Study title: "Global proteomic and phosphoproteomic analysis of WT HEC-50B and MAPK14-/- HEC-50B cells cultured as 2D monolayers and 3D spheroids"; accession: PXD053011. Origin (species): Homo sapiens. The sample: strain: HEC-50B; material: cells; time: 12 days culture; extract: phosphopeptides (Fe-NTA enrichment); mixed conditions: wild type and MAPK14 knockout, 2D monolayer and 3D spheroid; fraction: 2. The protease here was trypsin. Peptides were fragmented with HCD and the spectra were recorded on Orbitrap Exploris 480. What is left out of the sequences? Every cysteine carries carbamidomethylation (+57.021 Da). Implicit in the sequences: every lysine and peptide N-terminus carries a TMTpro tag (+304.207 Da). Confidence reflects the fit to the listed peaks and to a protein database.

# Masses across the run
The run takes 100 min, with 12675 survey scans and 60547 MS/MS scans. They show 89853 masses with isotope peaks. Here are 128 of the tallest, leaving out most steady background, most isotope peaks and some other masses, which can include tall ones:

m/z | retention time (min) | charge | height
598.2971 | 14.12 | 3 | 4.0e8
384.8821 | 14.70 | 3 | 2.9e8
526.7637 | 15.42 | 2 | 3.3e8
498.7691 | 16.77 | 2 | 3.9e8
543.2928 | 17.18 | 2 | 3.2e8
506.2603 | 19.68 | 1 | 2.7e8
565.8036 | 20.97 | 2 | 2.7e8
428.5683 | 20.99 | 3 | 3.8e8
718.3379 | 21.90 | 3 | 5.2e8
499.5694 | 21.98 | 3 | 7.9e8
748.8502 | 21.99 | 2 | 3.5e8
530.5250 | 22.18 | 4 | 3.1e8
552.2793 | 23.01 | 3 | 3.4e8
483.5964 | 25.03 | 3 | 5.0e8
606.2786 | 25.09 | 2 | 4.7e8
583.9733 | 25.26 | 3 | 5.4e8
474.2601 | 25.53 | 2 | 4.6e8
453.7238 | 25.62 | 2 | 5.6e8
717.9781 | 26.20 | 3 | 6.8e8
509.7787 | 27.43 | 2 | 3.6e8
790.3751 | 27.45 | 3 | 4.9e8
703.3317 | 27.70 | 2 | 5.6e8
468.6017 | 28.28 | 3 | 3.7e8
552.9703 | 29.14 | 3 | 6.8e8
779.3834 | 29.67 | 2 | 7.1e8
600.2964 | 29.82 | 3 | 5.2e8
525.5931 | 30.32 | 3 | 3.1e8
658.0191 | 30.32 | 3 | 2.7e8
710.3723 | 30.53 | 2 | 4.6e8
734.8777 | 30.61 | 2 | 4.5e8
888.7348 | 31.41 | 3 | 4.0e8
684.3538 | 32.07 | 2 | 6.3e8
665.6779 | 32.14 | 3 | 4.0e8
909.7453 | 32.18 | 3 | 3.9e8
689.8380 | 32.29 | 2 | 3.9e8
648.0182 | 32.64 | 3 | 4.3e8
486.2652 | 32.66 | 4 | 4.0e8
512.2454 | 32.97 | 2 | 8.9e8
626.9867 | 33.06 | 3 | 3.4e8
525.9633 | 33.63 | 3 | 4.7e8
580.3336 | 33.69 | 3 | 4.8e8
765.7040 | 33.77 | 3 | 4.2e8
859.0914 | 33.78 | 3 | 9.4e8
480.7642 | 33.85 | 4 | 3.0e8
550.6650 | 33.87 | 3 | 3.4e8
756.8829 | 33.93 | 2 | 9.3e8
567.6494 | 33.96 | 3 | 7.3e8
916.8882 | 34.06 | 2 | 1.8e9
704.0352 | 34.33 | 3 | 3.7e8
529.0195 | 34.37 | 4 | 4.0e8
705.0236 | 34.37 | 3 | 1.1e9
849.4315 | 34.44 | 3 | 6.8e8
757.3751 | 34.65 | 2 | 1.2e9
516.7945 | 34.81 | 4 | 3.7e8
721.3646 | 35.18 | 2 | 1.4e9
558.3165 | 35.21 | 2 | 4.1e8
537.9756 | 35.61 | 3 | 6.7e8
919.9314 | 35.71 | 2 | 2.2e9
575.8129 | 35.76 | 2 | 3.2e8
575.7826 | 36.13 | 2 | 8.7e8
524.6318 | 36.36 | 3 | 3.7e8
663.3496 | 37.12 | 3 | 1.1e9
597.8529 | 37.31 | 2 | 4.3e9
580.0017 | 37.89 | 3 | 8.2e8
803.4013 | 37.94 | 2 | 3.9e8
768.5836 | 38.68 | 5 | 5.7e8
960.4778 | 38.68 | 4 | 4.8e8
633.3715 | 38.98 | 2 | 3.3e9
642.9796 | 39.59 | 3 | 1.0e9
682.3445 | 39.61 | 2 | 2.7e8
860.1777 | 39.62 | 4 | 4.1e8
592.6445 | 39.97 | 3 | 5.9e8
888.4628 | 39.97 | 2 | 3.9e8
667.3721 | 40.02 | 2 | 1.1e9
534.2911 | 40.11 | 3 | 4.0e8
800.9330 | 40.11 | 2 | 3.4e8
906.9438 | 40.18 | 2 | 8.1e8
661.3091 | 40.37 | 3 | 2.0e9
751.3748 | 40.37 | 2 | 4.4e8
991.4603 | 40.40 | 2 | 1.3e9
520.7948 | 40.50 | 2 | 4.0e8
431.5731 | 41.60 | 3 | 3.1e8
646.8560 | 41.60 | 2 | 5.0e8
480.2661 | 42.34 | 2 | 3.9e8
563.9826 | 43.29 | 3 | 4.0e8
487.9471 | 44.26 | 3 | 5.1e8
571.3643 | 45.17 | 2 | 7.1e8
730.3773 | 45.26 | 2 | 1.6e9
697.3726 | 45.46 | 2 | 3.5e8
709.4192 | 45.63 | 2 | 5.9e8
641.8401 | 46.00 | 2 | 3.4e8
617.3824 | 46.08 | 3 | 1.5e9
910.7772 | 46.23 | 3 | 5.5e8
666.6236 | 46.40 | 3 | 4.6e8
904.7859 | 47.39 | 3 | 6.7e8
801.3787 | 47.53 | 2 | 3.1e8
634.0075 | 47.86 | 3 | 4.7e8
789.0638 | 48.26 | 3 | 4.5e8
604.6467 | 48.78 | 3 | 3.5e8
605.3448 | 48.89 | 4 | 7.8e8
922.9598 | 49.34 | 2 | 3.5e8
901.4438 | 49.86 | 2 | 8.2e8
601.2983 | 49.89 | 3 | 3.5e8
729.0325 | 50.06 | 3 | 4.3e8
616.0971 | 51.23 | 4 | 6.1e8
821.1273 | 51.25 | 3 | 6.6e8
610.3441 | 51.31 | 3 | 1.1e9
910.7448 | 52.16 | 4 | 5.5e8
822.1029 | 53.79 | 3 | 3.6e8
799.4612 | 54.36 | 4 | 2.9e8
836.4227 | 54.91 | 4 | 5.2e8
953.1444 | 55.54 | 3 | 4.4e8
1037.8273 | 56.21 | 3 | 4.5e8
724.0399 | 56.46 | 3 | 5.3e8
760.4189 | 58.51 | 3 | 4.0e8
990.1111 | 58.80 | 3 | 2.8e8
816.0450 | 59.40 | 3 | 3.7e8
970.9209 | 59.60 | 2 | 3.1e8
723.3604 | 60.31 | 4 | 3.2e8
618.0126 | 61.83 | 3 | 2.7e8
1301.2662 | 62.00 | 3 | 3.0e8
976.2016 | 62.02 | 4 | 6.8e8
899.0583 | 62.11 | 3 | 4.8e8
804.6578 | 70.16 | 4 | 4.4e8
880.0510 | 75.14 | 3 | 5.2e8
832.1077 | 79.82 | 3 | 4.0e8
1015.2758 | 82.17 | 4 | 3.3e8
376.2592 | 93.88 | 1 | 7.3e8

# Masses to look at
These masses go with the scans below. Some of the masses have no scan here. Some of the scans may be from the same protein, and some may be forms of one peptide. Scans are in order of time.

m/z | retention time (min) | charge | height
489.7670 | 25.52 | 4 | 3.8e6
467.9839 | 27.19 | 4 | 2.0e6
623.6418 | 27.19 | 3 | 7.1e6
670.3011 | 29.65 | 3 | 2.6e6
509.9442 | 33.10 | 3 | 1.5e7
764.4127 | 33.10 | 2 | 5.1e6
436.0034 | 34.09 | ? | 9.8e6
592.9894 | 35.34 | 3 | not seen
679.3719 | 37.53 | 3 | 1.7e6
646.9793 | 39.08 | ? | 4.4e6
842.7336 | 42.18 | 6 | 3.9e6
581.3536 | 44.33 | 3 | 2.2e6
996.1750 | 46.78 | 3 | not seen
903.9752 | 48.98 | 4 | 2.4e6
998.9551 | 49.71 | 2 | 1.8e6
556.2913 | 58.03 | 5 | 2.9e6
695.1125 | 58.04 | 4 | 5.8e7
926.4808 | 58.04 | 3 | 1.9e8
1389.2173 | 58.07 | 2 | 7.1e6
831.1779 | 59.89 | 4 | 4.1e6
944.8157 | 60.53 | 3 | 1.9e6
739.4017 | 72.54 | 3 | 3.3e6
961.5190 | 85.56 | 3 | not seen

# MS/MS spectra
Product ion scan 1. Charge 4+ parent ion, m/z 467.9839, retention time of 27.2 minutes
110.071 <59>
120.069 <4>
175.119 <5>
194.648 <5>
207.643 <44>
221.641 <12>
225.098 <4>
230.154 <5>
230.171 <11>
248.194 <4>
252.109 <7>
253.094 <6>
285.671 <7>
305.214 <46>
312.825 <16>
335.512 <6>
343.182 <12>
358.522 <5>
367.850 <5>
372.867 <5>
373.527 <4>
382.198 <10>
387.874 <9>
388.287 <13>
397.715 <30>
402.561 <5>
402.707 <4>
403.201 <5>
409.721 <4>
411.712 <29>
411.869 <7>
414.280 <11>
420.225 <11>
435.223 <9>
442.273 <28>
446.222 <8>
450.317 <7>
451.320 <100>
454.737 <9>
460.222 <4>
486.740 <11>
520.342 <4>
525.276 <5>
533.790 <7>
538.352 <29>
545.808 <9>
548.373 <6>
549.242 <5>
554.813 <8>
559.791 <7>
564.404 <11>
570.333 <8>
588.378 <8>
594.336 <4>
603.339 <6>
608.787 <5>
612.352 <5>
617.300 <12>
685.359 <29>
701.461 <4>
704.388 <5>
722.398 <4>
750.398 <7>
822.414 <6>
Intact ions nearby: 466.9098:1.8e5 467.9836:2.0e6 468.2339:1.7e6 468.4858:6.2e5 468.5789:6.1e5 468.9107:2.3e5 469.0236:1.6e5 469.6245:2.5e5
Identified fragments: 451.32 is y1, 538.35 is y2, 442.27 is b1, 221.64 is b1(2+), 570.33 is b2, 285.67 is b2(2+), 685.36 is b3, 343.18 is b3(2+), 822.41 is b4, 411.71 is b4(2+), 312.83 is b5(3+), 525.28 is b6(2+), 520.34 is y2-18, 722.40 is y4-98, 402.71 is b4-18(2+), 403.20 is b4-17(2+), 460.22 is b5-17(2+), 559.79 is b7-98(2+), 617.30 is b8-98(2+), 414.28 is a1, 225.10 is DH-28 internal, 252.11 is HN internal, 253.09 is DH internal, 110.07 is immonium H, 305.21 is whole tag
Proposed peptides: {"HQDHNLS(+79.97)DSK": "99%"}

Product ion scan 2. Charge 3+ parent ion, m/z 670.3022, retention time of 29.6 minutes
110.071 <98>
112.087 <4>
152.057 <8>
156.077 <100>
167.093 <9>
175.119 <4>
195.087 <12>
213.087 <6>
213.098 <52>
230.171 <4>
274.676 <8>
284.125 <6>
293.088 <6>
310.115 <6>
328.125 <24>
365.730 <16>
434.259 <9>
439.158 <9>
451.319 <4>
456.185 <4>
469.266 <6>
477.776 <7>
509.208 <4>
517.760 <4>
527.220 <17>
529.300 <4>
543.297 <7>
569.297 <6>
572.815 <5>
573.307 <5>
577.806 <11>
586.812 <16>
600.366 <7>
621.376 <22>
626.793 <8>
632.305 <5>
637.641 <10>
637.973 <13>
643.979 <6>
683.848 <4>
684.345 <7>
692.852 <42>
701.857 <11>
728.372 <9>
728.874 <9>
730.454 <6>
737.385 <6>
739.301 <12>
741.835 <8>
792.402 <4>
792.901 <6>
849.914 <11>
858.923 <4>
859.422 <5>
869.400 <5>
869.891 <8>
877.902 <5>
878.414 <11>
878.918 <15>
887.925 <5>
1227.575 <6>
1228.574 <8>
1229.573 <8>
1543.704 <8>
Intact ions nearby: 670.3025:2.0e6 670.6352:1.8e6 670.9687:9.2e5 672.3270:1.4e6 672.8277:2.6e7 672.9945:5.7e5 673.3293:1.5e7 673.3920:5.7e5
Identified fragments: 156.08 is y1, 213.10 is y2, 328.13 is y3, 456.19 is y4, 527.22 is y5, 739.30 is y7, 274.68 is b2(2+), 741.84 is b10(2+), 195.09 is y2-18, 310.12 is y3-18, 439.16 is y4-17, 509.21 is y5-18, 730.45 is b4-98, 365.73 is b4-98(2+), 434.26 is b5-98(2+), 477.78 is b6-98(2+), 517.76 is b6-18(2+), 543.30 is b7-98(2+), 586.81 is b8-98(2+), 626.79 is b8-18(2+), 692.85 is b10-98(2+), 728.37 is b11-98(2+), 792.40 is b12-98(2+), 849.91 is b13-98(2+), 637.64 is p-98(3+), 213.09 is PD internal, 284.13 is PDA internal, 110.07 is immonium H, 112.09 is immonium R-17, 637.97 is p-98(3+)+i, 728.87 is b11-98(2+)+i, 792.90 is b12-98(2+)+i
Proposed peptides: {"SRLS(+79.97)HSMSPDAQDGH": "85%", "S(+79.97)RLSHSMSPDAQDGH": "10%"}

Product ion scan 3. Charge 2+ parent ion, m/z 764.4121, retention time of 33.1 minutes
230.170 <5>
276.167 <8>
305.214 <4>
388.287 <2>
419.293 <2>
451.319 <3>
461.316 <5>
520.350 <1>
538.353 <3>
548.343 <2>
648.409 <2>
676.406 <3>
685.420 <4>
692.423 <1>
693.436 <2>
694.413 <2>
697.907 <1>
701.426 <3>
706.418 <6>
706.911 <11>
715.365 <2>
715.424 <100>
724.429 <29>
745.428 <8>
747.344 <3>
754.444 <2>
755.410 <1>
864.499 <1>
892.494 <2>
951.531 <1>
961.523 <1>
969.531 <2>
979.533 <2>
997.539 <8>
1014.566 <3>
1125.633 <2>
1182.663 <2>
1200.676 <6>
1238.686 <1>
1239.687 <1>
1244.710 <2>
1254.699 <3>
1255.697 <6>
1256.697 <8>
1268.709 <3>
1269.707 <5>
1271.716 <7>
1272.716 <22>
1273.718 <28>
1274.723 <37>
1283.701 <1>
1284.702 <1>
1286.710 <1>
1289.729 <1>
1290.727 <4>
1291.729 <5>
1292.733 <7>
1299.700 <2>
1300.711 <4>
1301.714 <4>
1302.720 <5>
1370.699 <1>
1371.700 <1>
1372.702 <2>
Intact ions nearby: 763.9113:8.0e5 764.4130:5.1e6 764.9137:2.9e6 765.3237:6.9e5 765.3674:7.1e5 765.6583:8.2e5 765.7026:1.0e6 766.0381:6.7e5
Identified fragments: 451.32 is y1, 538.35 is y2, 685.42 is y3, 461.32 is b1, 548.34 is b2, 676.41 is b3, 754.44 is y4-98, 969.53 is y6-98, 745.43 is b4-98, 892.49 is b5-98, 979.53 is b6-98, 520.35 is a2, 648.41 is a3, 715.42 is p-98(2+), 755.41 is p-18(2+), 305.21 is whole tag
Proposed peptides: {"RSQS(+79.97)FSK": "99%"}

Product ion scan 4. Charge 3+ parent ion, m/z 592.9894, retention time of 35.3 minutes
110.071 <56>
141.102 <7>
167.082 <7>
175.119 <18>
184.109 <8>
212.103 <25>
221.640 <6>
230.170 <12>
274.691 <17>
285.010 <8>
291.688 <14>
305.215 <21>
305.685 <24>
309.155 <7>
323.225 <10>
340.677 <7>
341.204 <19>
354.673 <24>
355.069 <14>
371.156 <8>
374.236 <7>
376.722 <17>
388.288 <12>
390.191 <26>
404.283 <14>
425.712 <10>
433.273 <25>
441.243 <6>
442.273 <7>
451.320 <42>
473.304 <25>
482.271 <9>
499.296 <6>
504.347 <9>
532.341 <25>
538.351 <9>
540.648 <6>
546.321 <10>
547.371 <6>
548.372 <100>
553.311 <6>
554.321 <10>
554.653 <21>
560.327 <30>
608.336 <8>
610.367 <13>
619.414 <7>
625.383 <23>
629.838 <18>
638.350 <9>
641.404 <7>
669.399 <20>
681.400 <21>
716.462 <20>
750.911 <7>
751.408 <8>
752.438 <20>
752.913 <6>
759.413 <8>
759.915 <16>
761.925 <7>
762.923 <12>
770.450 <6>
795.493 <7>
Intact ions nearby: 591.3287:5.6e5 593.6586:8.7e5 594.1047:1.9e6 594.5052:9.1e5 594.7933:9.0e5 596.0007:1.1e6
Identified fragments: 451.32 is y1, 548.37 is y2, 274.69 is y2(2+), 619.41 is y3, 716.46 is y4, 354.67 is b3(2+), 390.19 is b4(2+), 425.71 is b5(2+), 473.30 is b2-98, 610.37 is b3-98, 305.69 is b3-98(2+), 681.40 is b4-98, 341.20 is b4-98(2+), 752.44 is b5-98, 376.72 is b5-98(2+), 482.27 is b7-98(2+), 184.11 is PN-28 internal, 212.10 is PN internal, 309.16 is PNP internal, 110.07 is immonium H, 305.22 is whole tag
Proposed peptides: {"S(+79.97)VHAAPNPAPK": "90%"}

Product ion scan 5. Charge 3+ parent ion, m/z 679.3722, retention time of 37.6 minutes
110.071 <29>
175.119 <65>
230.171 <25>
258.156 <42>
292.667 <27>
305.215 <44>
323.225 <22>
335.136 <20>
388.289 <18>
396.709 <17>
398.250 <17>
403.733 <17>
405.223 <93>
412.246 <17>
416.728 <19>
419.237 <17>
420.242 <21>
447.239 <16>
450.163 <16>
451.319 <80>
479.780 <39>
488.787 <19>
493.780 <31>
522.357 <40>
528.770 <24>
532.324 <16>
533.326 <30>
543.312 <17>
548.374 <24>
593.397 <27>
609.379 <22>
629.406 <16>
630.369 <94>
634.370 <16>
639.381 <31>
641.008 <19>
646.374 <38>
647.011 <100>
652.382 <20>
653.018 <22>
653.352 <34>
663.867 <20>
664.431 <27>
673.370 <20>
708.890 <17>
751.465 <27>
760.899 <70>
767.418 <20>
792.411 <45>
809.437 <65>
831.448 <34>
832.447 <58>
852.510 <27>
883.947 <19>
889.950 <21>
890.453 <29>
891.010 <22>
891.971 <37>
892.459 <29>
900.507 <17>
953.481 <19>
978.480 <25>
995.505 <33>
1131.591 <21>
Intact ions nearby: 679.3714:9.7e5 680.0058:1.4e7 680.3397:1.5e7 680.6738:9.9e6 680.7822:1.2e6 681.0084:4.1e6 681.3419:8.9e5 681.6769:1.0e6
Identified fragments: 451.32 is y1, 522.36 is y2, 593.40 is y3, 664.43 is y4, 751.47 is y5, 852.51 is y6, 629.41 is b3-98, 412.25 is b5-98(2+), 493.78 is b6-98(2+), 543.31 is b7-98(2+), 646.37 is p-98(3+), 673.37 is p-17(3+), 110.07 is immonium H, 305.22 is whole tag
Proposed peptides: {"RVS(+79.97)GHYVTSAAAK at M+1": "99%"}

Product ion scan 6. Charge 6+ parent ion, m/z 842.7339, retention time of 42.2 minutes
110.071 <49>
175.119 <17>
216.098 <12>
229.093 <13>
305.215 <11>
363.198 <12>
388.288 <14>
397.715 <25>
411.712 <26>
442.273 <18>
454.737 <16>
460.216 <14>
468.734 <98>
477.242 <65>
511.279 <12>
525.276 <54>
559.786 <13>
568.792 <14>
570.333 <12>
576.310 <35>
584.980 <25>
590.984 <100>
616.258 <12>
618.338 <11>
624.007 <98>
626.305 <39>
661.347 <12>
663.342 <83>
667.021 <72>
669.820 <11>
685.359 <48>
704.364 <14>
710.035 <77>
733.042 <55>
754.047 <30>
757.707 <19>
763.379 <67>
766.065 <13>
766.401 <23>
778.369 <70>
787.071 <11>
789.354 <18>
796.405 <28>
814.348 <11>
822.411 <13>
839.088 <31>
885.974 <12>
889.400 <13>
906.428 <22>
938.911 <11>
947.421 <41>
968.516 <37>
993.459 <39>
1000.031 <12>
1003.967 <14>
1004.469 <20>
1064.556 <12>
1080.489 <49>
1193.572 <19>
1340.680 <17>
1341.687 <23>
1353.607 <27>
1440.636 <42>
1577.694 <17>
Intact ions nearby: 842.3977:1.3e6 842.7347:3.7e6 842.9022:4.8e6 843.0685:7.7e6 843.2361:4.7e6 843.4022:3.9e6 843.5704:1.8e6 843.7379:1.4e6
Against scan 1, this peptide measures about 3182.45 Da heavier. Recurring here: scan 1's b1, b2, b3, b4, b4(2+) and b6(2+).
Identified fragments: 175.12 is y1, 363.20 is y3, 477.24 is y4, 576.31 is y5, 663.34 is y6, 778.37 is y7, 906.43 is y8, 993.46 is y9, 1080.49 is y10, 1193.57 is y11, 1353.61 is y12, 1440.64 is y13, 1577.69 is y14, 789.35 is y14(2+), 947.42 is y17(2+), 1003.97 is y18(2+), 442.27 is b1, 570.33 is b2, 685.36 is b3, 822.41 is b4, 411.71 is b4(2+), 468.73 is b5(2+), 525.28 is b6(2+), 568.79 is b7(2+), 626.31 is b8(2+), 669.82 is b9(2+), 885.97 is b10(2+), 590.98 is b10(3+), 624.01 is b11(3+), 1000.03 is b12(2+), 667.02 is b12(3+), 1064.56 is b13(2+), 710.04 is b13(3+), 763.38 is b14(3+), 796.41 is b15(3+), 839.09 is b16(3+), 460.22 is y4-17, 889.40 is y8-17, 938.91 is y17-17(2+), 559.79 is b7-18(2+), 216.10 is SQ internal, 229.09 is NN internal, 110.07 is immonium H, 305.22 is whole tag, 1004.47 is y18(2+)+i
Proposed peptides: {"HQDHNLSDSKVEECVQTSNNNISTQHSCLSSQDSVNTSR": "99%"}

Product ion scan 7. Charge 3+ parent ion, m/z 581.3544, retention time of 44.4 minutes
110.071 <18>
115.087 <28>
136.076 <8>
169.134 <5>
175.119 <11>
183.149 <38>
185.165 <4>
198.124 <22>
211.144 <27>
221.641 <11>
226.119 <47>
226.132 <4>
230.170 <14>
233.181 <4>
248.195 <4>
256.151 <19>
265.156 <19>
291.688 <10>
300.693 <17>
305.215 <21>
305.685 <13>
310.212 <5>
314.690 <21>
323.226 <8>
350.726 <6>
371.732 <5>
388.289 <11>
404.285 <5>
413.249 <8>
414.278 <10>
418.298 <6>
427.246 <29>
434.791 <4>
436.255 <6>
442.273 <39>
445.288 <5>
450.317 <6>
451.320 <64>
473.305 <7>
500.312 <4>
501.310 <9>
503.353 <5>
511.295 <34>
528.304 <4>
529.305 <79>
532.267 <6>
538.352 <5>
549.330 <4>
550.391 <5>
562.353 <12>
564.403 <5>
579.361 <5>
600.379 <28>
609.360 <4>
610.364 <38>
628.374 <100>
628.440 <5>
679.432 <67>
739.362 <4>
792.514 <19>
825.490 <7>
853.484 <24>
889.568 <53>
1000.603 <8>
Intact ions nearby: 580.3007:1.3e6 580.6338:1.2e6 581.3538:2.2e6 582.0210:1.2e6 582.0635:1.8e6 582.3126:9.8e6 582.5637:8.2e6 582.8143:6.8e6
Identified fragments: 451.32 is y1, 679.43 is y3, 792.51 is y4, 889.57 is y5, 445.29 is y5(2+), 442.27 is b1, 221.64 is b1(2+), 529.31 is b2, 265.16 is b2(2+), 628.37 is b3, 314.69 is b3(2+), 853.48 is b5, 427.25 is b5(2+), 562.35 is y2-18, 1000.60 is y6-17, 500.31 is y6-18(2+), 549.33 is y7-17(2+), 511.30 is b2-18, 256.15 is b2-18(2+), 610.36 is b3-18, 305.69 is b3-18(2+), 414.28 is a1, 501.31 is a2, 600.38 is a3, 825.49 is a5, 183.15 is PL-28 internal, 198.12 is PQ-28 internal, 211.14 is PL internal, 226.12 is PQ internal, 310.21 is PLV internal, 436.26 is PQPL internal, 110.07 is immonium H, 305.22 is whole tag
Proposed peptides: {"HSVPQPLVEK": "99%"}

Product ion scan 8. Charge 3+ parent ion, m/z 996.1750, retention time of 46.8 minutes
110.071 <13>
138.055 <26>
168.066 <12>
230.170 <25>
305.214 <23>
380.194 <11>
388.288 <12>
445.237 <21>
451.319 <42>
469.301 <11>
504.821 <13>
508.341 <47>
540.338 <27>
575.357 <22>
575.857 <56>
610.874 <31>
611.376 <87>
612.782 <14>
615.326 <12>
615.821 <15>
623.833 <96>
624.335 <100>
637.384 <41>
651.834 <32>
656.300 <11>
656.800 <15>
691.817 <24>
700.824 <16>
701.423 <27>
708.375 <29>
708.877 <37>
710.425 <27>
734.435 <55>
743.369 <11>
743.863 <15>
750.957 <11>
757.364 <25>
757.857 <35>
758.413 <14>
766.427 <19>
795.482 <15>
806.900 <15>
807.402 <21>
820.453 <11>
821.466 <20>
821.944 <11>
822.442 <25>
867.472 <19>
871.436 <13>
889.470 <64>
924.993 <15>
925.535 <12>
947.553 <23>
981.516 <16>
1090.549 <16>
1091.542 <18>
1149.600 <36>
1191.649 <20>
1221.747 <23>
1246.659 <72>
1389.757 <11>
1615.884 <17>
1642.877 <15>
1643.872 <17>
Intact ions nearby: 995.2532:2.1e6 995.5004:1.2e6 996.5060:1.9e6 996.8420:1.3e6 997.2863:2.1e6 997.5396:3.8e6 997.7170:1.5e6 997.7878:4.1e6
Identified fragments: 451.32 is y1, 508.34 is y2, 637.38 is y3, 766.43 is y4, 867.47 is y5, 981.52 is y6, 1149.60 is y8, 1246.66 is y9, 623.83 is y9(2+), 820.45 is b4, 700.82 is b10(2+), 757.36 is b11(2+), 806.90 is b12(2+), 615.33 is y9-17(2+), 889.47 is b5-98, 445.24 is b5-98(2+), 612.78 is b8-18(2+), 656.30 is b9-18(2+), 651.83 is b10-98(2+), 691.82 is b10-18(2+), 708.38 is b11-98(2+), 1642.88 is b13-98, 821.94 is b13-98(2+), 380.19 is PPAN internal, 305.21 is whole tag, 624.34 is y9(2+)+i, 656.80 is b9-18(2+)+i, 708.88 is b11-98(2+)+i, 807.40 is b12(2+)+i, 1643.87 is b13-98+i
Proposed peptides: {"ERTES(+79.97)PSASALVQPPANTEEGK": "95%"}

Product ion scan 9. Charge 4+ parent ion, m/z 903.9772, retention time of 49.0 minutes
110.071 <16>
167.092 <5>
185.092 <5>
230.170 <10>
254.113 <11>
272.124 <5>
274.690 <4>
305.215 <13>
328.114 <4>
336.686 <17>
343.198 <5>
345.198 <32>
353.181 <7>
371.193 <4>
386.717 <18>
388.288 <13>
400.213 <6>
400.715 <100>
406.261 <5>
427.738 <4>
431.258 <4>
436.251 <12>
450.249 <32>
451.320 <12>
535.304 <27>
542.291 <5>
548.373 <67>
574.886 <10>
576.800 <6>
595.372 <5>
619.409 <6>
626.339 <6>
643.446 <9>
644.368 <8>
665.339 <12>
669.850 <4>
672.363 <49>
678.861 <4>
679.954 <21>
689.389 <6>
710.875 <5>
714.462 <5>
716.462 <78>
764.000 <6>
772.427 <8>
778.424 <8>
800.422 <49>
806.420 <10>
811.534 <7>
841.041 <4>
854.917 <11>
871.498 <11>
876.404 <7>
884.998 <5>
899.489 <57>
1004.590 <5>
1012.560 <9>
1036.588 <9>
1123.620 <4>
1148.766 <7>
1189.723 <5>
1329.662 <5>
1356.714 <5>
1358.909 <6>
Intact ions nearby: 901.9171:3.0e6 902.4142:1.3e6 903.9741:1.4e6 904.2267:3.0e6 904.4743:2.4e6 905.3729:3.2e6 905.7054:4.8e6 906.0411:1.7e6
Identified fragments: 451.32 is y1, 548.37 is y2, 274.69 is y2(2+), 619.41 is y3, 716.46 is y4, 1148.77 is y5, 574.89 is y5(2+), 1358.91 is y7, 679.95 is y7(2+), 406.26 is b1, 535.30 is b2, 672.36 is b3, 336.69 is b3(2+), 800.42 is b4, 400.72 is b4(2+), 899.49 is b5, 450.25 is b5(2+), 542.29 is b7(2+), 1356.71 is b10, 678.86 is b10(2+), 714.46 is y8-98(2+), 764.00 is y9-98(2+), 1036.59 is y14-98(2+), 1123.62 is y16-98(2+), 576.80 is b8-18(2+), 626.34 is b9-18(2+), 669.85 is b10-18(2+), 644.37 is a3, 772.43 is a4, 871.50 is a5, 185.09 is PS internal, 254.11 is PSS-18 internal, 272.12 is PSS internal, 328.11 is PDD internal, 371.19 is VPSS internal, 643.45 is PLK internal, 811.53 is PLKPA internal, 110.07 is immonium H, 305.22 is whole tag
Proposed peptides: {"TEHQVPSSVSSPDDAM(+15.99)VS(+79.97)PLKPAPK": "95%"}

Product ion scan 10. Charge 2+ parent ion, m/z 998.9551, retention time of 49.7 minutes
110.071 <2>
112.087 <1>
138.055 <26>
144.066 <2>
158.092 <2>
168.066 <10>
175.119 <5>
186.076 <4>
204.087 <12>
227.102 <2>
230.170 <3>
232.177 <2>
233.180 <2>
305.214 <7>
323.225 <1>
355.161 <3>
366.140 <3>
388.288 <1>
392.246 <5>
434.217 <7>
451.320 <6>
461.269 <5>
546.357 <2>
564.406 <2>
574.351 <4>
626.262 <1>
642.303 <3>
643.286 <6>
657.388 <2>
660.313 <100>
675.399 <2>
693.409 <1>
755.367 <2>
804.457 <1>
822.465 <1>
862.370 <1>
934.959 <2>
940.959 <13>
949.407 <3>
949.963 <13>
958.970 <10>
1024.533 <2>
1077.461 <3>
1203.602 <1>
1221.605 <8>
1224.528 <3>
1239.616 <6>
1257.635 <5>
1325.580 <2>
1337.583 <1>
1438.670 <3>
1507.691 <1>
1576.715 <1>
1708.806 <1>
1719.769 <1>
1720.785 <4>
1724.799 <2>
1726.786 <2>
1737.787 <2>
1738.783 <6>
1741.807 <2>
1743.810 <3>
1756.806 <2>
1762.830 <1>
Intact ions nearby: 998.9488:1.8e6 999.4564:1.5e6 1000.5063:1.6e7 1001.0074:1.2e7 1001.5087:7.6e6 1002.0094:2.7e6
Identified fragments: 175.12 is y1, 434.22 is y3, 660.31 is y5, 862.37 is y7, 949.41 is y8, 1077.46 is y9, 1224.53 is y10, 1325.58 is y11, 1438.67 is y12, 392.25 is b1, 1337.58 is b9, 158.09 is y1-17, 642.30 is y5-18, 643.29 is y5-17, 1507.69 is y13-98, 461.27 is b2-98, 574.35 is b3-98, 675.40 is b4-98, 755.37 is b4-18, 822.47 is b5-98, 1239.62 is b9-98, 1724.80 is b13-98, 949.96 is p-98(2+), 227.10 is PE internal, 355.16 is PEQ internal, 112.09 is immonium R-17, 305.21 is whole tag
Proposed peptides: {"SS(+79.97)LTFQSSDPEQMR": "98%"}

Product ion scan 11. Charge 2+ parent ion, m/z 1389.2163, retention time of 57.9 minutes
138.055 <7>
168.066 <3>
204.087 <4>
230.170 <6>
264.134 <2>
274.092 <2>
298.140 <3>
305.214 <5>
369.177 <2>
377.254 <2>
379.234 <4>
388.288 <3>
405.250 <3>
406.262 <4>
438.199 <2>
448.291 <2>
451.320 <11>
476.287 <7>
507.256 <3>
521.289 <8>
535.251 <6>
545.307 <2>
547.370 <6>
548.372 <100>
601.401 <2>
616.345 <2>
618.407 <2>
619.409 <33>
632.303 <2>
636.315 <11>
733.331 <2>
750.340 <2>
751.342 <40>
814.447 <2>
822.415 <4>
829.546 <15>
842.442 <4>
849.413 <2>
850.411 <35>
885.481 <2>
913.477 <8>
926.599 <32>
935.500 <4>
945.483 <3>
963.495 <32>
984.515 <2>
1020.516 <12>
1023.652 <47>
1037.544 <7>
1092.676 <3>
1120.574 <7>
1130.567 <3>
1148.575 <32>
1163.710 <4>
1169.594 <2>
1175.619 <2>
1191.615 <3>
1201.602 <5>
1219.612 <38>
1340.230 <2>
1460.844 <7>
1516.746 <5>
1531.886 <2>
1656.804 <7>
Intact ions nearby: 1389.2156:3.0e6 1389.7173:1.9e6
Identified fragments: 451.32 is y1, 548.37 is y2, 619.41 is y3, 829.55 is y5, 926.60 is y6, 1023.65 is y7, 406.26 is b1, 521.29 is b2, 636.32 is b3, 751.34 is b4, 850.41 is b5, 963.50 is b6, 1020.52 is b7, 1148.58 is b8, 1219.61 is b9, 1516.75 is b12, 601.40 is y3-18, 1092.68 is y8-98, 1163.71 is y9-98, 1460.84 is y12-98, 1531.89 is y13-98, 733.33 is b4-18, 945.48 is b6-18, 1130.57 is b8-18, 1201.60 is b9-18, 1656.80 is b14-98, 822.42 is a5, 935.50 is a6, 1120.57 is a8, 1191.62 is a9, 1340.23 is p-98(2+), 298.14 is PAE internal, 369.18 is APAE internal, 379.23 is PPIA internal, 405.25 is PPPI internal, 476.29 is PPPIA internal, 305.21 is whole tag
Proposed peptides: {"TDDDVIGQAPAEAS(+79.97)PPPIAPK": "99%"}

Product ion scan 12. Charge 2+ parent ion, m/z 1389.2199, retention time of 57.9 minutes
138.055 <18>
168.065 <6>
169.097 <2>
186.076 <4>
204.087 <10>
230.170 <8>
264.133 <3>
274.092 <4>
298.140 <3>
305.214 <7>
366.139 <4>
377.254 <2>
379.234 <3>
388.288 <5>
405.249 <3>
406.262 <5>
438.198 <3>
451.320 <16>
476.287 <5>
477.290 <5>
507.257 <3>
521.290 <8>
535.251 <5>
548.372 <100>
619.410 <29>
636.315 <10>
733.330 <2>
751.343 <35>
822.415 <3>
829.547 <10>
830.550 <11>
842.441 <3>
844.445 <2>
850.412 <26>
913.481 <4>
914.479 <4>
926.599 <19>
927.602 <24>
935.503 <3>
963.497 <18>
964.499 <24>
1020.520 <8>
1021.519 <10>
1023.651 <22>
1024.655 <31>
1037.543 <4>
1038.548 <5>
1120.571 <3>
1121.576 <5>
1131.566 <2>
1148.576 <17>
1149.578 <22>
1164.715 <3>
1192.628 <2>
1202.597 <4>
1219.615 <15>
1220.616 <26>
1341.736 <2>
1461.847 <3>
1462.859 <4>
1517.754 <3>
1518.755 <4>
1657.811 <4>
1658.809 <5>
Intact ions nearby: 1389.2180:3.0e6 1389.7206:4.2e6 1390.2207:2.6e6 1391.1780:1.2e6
Same precursor as scan 11 and at about the same time. Shared peaks include scan 11's b8, b9, y1, y2, y3, y5, y6 and y7.
Identified fragments: 451.32 is y1, 548.37 is y2, 619.41 is y3, 829.55 is y5, 926.60 is y6, 1023.65 is y7, 406.26 is b1, 521.29 is b2, 636.32 is b3, 751.34 is b4, 850.41 is b5, 963.50 is b6, 1020.52 is b7, 1148.58 is b8, 1219.62 is b9, 1120.57 is y19-17(2+), 733.33 is b4-18, 1202.60 is b9-17, 822.42 is a5, 935.50 is a6, 169.10 is AP internal, 298.14 is PAE internal, 379.23 is PPIA internal, 405.25 is PPPI internal, 476.29 is PPPIA internal, 305.21 is whole tag, 1149.58 is b8+i
Proposed peptides: {"TDDDVIGQAPAEAS(+79.97)PPPIAPK": "99%"}

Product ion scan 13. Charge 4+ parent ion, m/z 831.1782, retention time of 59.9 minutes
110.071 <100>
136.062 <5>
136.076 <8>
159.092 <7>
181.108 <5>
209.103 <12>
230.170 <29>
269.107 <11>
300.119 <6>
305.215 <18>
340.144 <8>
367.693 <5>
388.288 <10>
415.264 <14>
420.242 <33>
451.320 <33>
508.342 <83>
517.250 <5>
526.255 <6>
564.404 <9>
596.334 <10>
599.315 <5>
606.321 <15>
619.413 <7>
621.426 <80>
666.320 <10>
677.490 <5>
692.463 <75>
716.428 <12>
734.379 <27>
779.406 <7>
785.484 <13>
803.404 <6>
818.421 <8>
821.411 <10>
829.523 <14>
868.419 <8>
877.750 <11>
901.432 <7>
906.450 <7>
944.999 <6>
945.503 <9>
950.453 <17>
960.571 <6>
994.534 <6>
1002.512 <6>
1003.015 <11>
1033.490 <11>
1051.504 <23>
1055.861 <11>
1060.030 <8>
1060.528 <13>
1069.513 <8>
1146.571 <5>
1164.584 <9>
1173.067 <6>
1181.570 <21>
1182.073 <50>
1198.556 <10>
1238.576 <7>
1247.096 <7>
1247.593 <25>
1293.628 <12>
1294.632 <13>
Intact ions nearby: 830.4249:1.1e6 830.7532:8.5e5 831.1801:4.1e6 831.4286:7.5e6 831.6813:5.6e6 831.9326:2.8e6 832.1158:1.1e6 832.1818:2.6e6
Identified fragments: 451.32 is y1, 508.34 is y2, 621.43 is y3, 692.46 is y4, 829.52 is y5, 415.26 is y5(2+), 960.57 is y6, 420.24 is b1, 606.32 is b2, 734.38 is b3, 821.41 is b4, 950.45 is b5, 1051.50 is b6, 1164.58 is b7, 1293.63 is b8, 945.00 is b10(2+), 1002.51 is b11(2+), 1060.03 is b12(2+), 1181.57 is b14(2+), 1247.10 is b15(2+), 803.40 is b4-18, 1033.49 is b6-18, 1146.57 is b7-18, 1173.07 is b14-17(2+), 1238.58 is b15-17(2+), 181.11 is HA-28 internal, 209.10 is HA internal, 269.11 is MH internal, 340.14 is MHA internal, 110.07 is immonium H, 136.08 is immonium Y, 159.09 is immonium W, 305.22 is whole tag, 945.50 is b10(2+)+i, 1003.02 is b11(2+)+i, 1060.53 is b12(2+)+i, 1182.07 is b14(2+)+i, 1294.63 is b8+i
Proposed peptides: {"DWQSETIEYKDDQDMHALGK": "99%"}

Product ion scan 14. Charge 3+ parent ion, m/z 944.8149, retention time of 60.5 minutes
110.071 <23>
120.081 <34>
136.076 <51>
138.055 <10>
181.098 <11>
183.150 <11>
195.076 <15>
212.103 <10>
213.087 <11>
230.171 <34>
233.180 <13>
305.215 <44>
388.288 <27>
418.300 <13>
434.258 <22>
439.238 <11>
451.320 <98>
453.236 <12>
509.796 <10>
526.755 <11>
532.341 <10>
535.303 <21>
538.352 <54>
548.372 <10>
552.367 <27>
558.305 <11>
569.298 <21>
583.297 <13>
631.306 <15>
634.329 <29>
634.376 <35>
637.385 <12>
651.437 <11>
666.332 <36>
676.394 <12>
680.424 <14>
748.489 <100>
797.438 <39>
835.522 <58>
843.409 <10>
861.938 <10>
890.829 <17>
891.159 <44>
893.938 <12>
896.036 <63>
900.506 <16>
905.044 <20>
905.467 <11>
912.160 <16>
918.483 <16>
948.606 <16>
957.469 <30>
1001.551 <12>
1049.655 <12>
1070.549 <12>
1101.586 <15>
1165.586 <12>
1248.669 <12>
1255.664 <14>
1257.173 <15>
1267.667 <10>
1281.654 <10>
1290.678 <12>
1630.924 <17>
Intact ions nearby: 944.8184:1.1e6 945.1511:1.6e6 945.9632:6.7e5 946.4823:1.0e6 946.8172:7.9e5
Identified fragments: 451.32 is y1, 538.35 is y2, 651.44 is y3, 748.49 is y4, 835.52 is y5, 948.61 is y6, 1049.66 is y7, 434.26 is b1, 905.47 is b5, 453.24 is b5(2+), 526.76 is b6(2+), 1165.59 is b7, 583.30 is b7(2+), 1101.59 is b7-64, 666.33 is b9-98(2+), 843.41 is b12-98(2+), 893.94 is b13-98(2+), 912.16 is p-98(3+), 305.22 is whole tag
Proposed peptides: {"EAERDM(+15.99)LPS(+79.97)PEQTLSPLSK": "99%"}

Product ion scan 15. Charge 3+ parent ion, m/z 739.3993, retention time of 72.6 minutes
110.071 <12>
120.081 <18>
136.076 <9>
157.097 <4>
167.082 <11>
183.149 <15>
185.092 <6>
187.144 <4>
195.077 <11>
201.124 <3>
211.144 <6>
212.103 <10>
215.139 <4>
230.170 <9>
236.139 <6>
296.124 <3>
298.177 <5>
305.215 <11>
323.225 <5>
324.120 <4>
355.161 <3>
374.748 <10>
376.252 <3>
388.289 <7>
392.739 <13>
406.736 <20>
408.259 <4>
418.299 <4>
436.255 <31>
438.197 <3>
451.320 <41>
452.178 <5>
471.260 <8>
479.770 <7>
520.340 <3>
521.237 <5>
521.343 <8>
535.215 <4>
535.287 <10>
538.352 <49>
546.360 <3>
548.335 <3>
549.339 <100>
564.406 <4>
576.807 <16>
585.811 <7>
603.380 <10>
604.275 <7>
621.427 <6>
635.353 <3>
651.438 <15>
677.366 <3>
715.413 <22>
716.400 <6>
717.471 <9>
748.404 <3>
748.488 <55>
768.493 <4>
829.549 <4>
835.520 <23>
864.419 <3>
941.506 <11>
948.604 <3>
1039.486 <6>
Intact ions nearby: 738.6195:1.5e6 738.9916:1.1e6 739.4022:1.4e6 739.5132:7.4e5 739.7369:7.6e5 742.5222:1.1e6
Relative to scan 14, this peptide measures about 616.25 Da lighter. Shared peaks include that scan's y1, y2, y3, y4, y5 and y6. Shifted by that mass: that scan's b7 to 549.34 (b2 here).
Identified fragments: 451.32 is y1, 538.35 is y2, 651.44 is y3, 748.49 is y4, 374.75 is y4(2+), 835.52 is y5, 948.60 is y6, 436.26 is b1, 549.34 is b2, 1039.49 is b6, 520.34 is y2-18, 715.41 is b4-98, 941.51 is b6-98, 408.26 is a1, 521.34 is a2, 157.10 is SP-28 internal, 167.08 is SP-18 internal, 183.15 is LP-28 internal, 185.09 is SP internal, 187.14 is TL-28 internal, 201.12 is LS internal, 211.14 is LP internal, 215.14 is TL internal, 298.18 is LSP internal, 355.16 is PEQ internal, 305.22 is whole tag
Proposed peptides: {"MLPS(+79.97)PEQTLSPLSK": "99%"}

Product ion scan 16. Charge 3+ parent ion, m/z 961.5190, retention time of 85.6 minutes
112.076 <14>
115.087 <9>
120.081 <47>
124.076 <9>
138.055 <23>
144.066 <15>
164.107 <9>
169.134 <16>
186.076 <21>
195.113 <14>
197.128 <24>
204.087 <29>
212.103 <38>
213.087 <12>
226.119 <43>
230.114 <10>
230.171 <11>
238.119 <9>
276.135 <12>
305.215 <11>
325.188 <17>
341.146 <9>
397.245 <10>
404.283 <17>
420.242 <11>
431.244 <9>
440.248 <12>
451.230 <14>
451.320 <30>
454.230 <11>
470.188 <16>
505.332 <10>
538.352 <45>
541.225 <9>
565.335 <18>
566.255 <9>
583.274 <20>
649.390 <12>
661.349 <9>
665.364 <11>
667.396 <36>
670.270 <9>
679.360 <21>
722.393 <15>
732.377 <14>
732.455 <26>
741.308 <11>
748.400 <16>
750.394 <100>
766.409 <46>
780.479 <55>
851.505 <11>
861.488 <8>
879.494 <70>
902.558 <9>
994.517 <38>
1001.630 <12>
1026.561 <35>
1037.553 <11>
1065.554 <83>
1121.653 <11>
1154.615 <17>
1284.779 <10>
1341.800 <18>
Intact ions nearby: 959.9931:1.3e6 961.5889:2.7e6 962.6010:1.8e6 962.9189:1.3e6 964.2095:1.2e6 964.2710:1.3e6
Identified fragments: 451.32 is y1, 538.35 is y2, 667.40 is y3, 780.48 is y4, 1121.65 is y7, 420.24 is b1, 679.36 is b4, 750.39 is b5, 994.52 is b7, 1065.55 is b8, 649.39 is y3-18, 661.35 is b4-18, 1037.55 is a8, 212.10 is GTA-18 internal, 230.11 is GTA internal, 325.19 is PNL internal, 454.23 is PNLE internal, 583.27 is PNLEE internal, 120.08 is immonium F, 305.22 is whole tag
Proposed peptides: {"DTGTAPFAPNLEEINNILESK at M+1": "90%", "DTGTAPFAPN(+0.98)LEEINNILESK": "5%"}

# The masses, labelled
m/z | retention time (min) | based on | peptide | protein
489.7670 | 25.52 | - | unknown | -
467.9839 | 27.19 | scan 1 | HQDHNLS(+79.97)DSK | COBLL1
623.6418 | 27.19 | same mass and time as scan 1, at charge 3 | HQDHNLS(+79.97)DSK | COBLL1
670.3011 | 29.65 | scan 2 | SRLS(+79.97)HSMSPDAQDGH (site uncertain) | COBLL1
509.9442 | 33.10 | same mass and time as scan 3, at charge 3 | RSQS(+79.97)FSK | COBLL1
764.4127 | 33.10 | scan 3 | RSQS(+79.97)FSK | COBLL1
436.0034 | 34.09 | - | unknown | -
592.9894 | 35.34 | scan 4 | S(+79.97)VHAAPNPAPK | COBLL1
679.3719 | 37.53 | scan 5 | RVS(+79.97)GHYVTSAAAK at M+1 | COBLL1
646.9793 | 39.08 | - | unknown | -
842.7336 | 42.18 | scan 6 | HQDHNLSDSKVEECVQTSNNNISTQHSCLSSQDSVNTSR | COBLL1
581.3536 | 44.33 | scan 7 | HSVPQPLVEK | COBLL1
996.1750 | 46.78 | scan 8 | ERTES(+79.97)PSASALVQPPANTEEGK | COBLL1
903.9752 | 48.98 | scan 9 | TEHQVPSSVSSPDDAM(+15.99)VS(+79.97)PLKPAPK | COBLL1
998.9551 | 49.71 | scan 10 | SS(+79.97)LTFQSSDPEQMR | COBLL1
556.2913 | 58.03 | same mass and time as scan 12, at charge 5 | TDDDVIGQAPAEAS(+79.97)PPPIAPK | COBLL1
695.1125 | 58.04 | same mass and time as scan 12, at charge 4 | TDDDVIGQAPAEAS(+79.97)PPPIAPK | COBLL1
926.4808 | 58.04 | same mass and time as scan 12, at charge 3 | TDDDVIGQAPAEAS(+79.97)PPPIAPK | COBLL1
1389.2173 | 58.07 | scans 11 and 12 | TDDDVIGQAPAEAS(+79.97)PPPIAPK | COBLL1
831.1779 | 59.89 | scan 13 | DWQSETIEYKDDQDMHALGK | COBLL1
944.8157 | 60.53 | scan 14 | EAERDM(+15.99)LPS(+79.97)PEQTLSPLSK | COBLL1
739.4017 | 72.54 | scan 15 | MLPS(+79.97)PEQTLSPLSK | COBLL1
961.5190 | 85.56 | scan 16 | DTGTAPFAPNLEEINNILESK at M+1 | COBLL1

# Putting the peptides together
- Scans 1, 2, 3, 4, 5, 6, 7, 8, 9, 10, 11, 12, 13, 14, 15 and 16: 15 peptides of Cordon-bleu protein-like 1 (COBLL1, Q53SF7). These scans cover residues 617-655, 747-766, 804-828, 832-852, 874-897, 903-921, 924-954, 995-1023, 1069-1082 and 1114-1128 of its 1128 residues.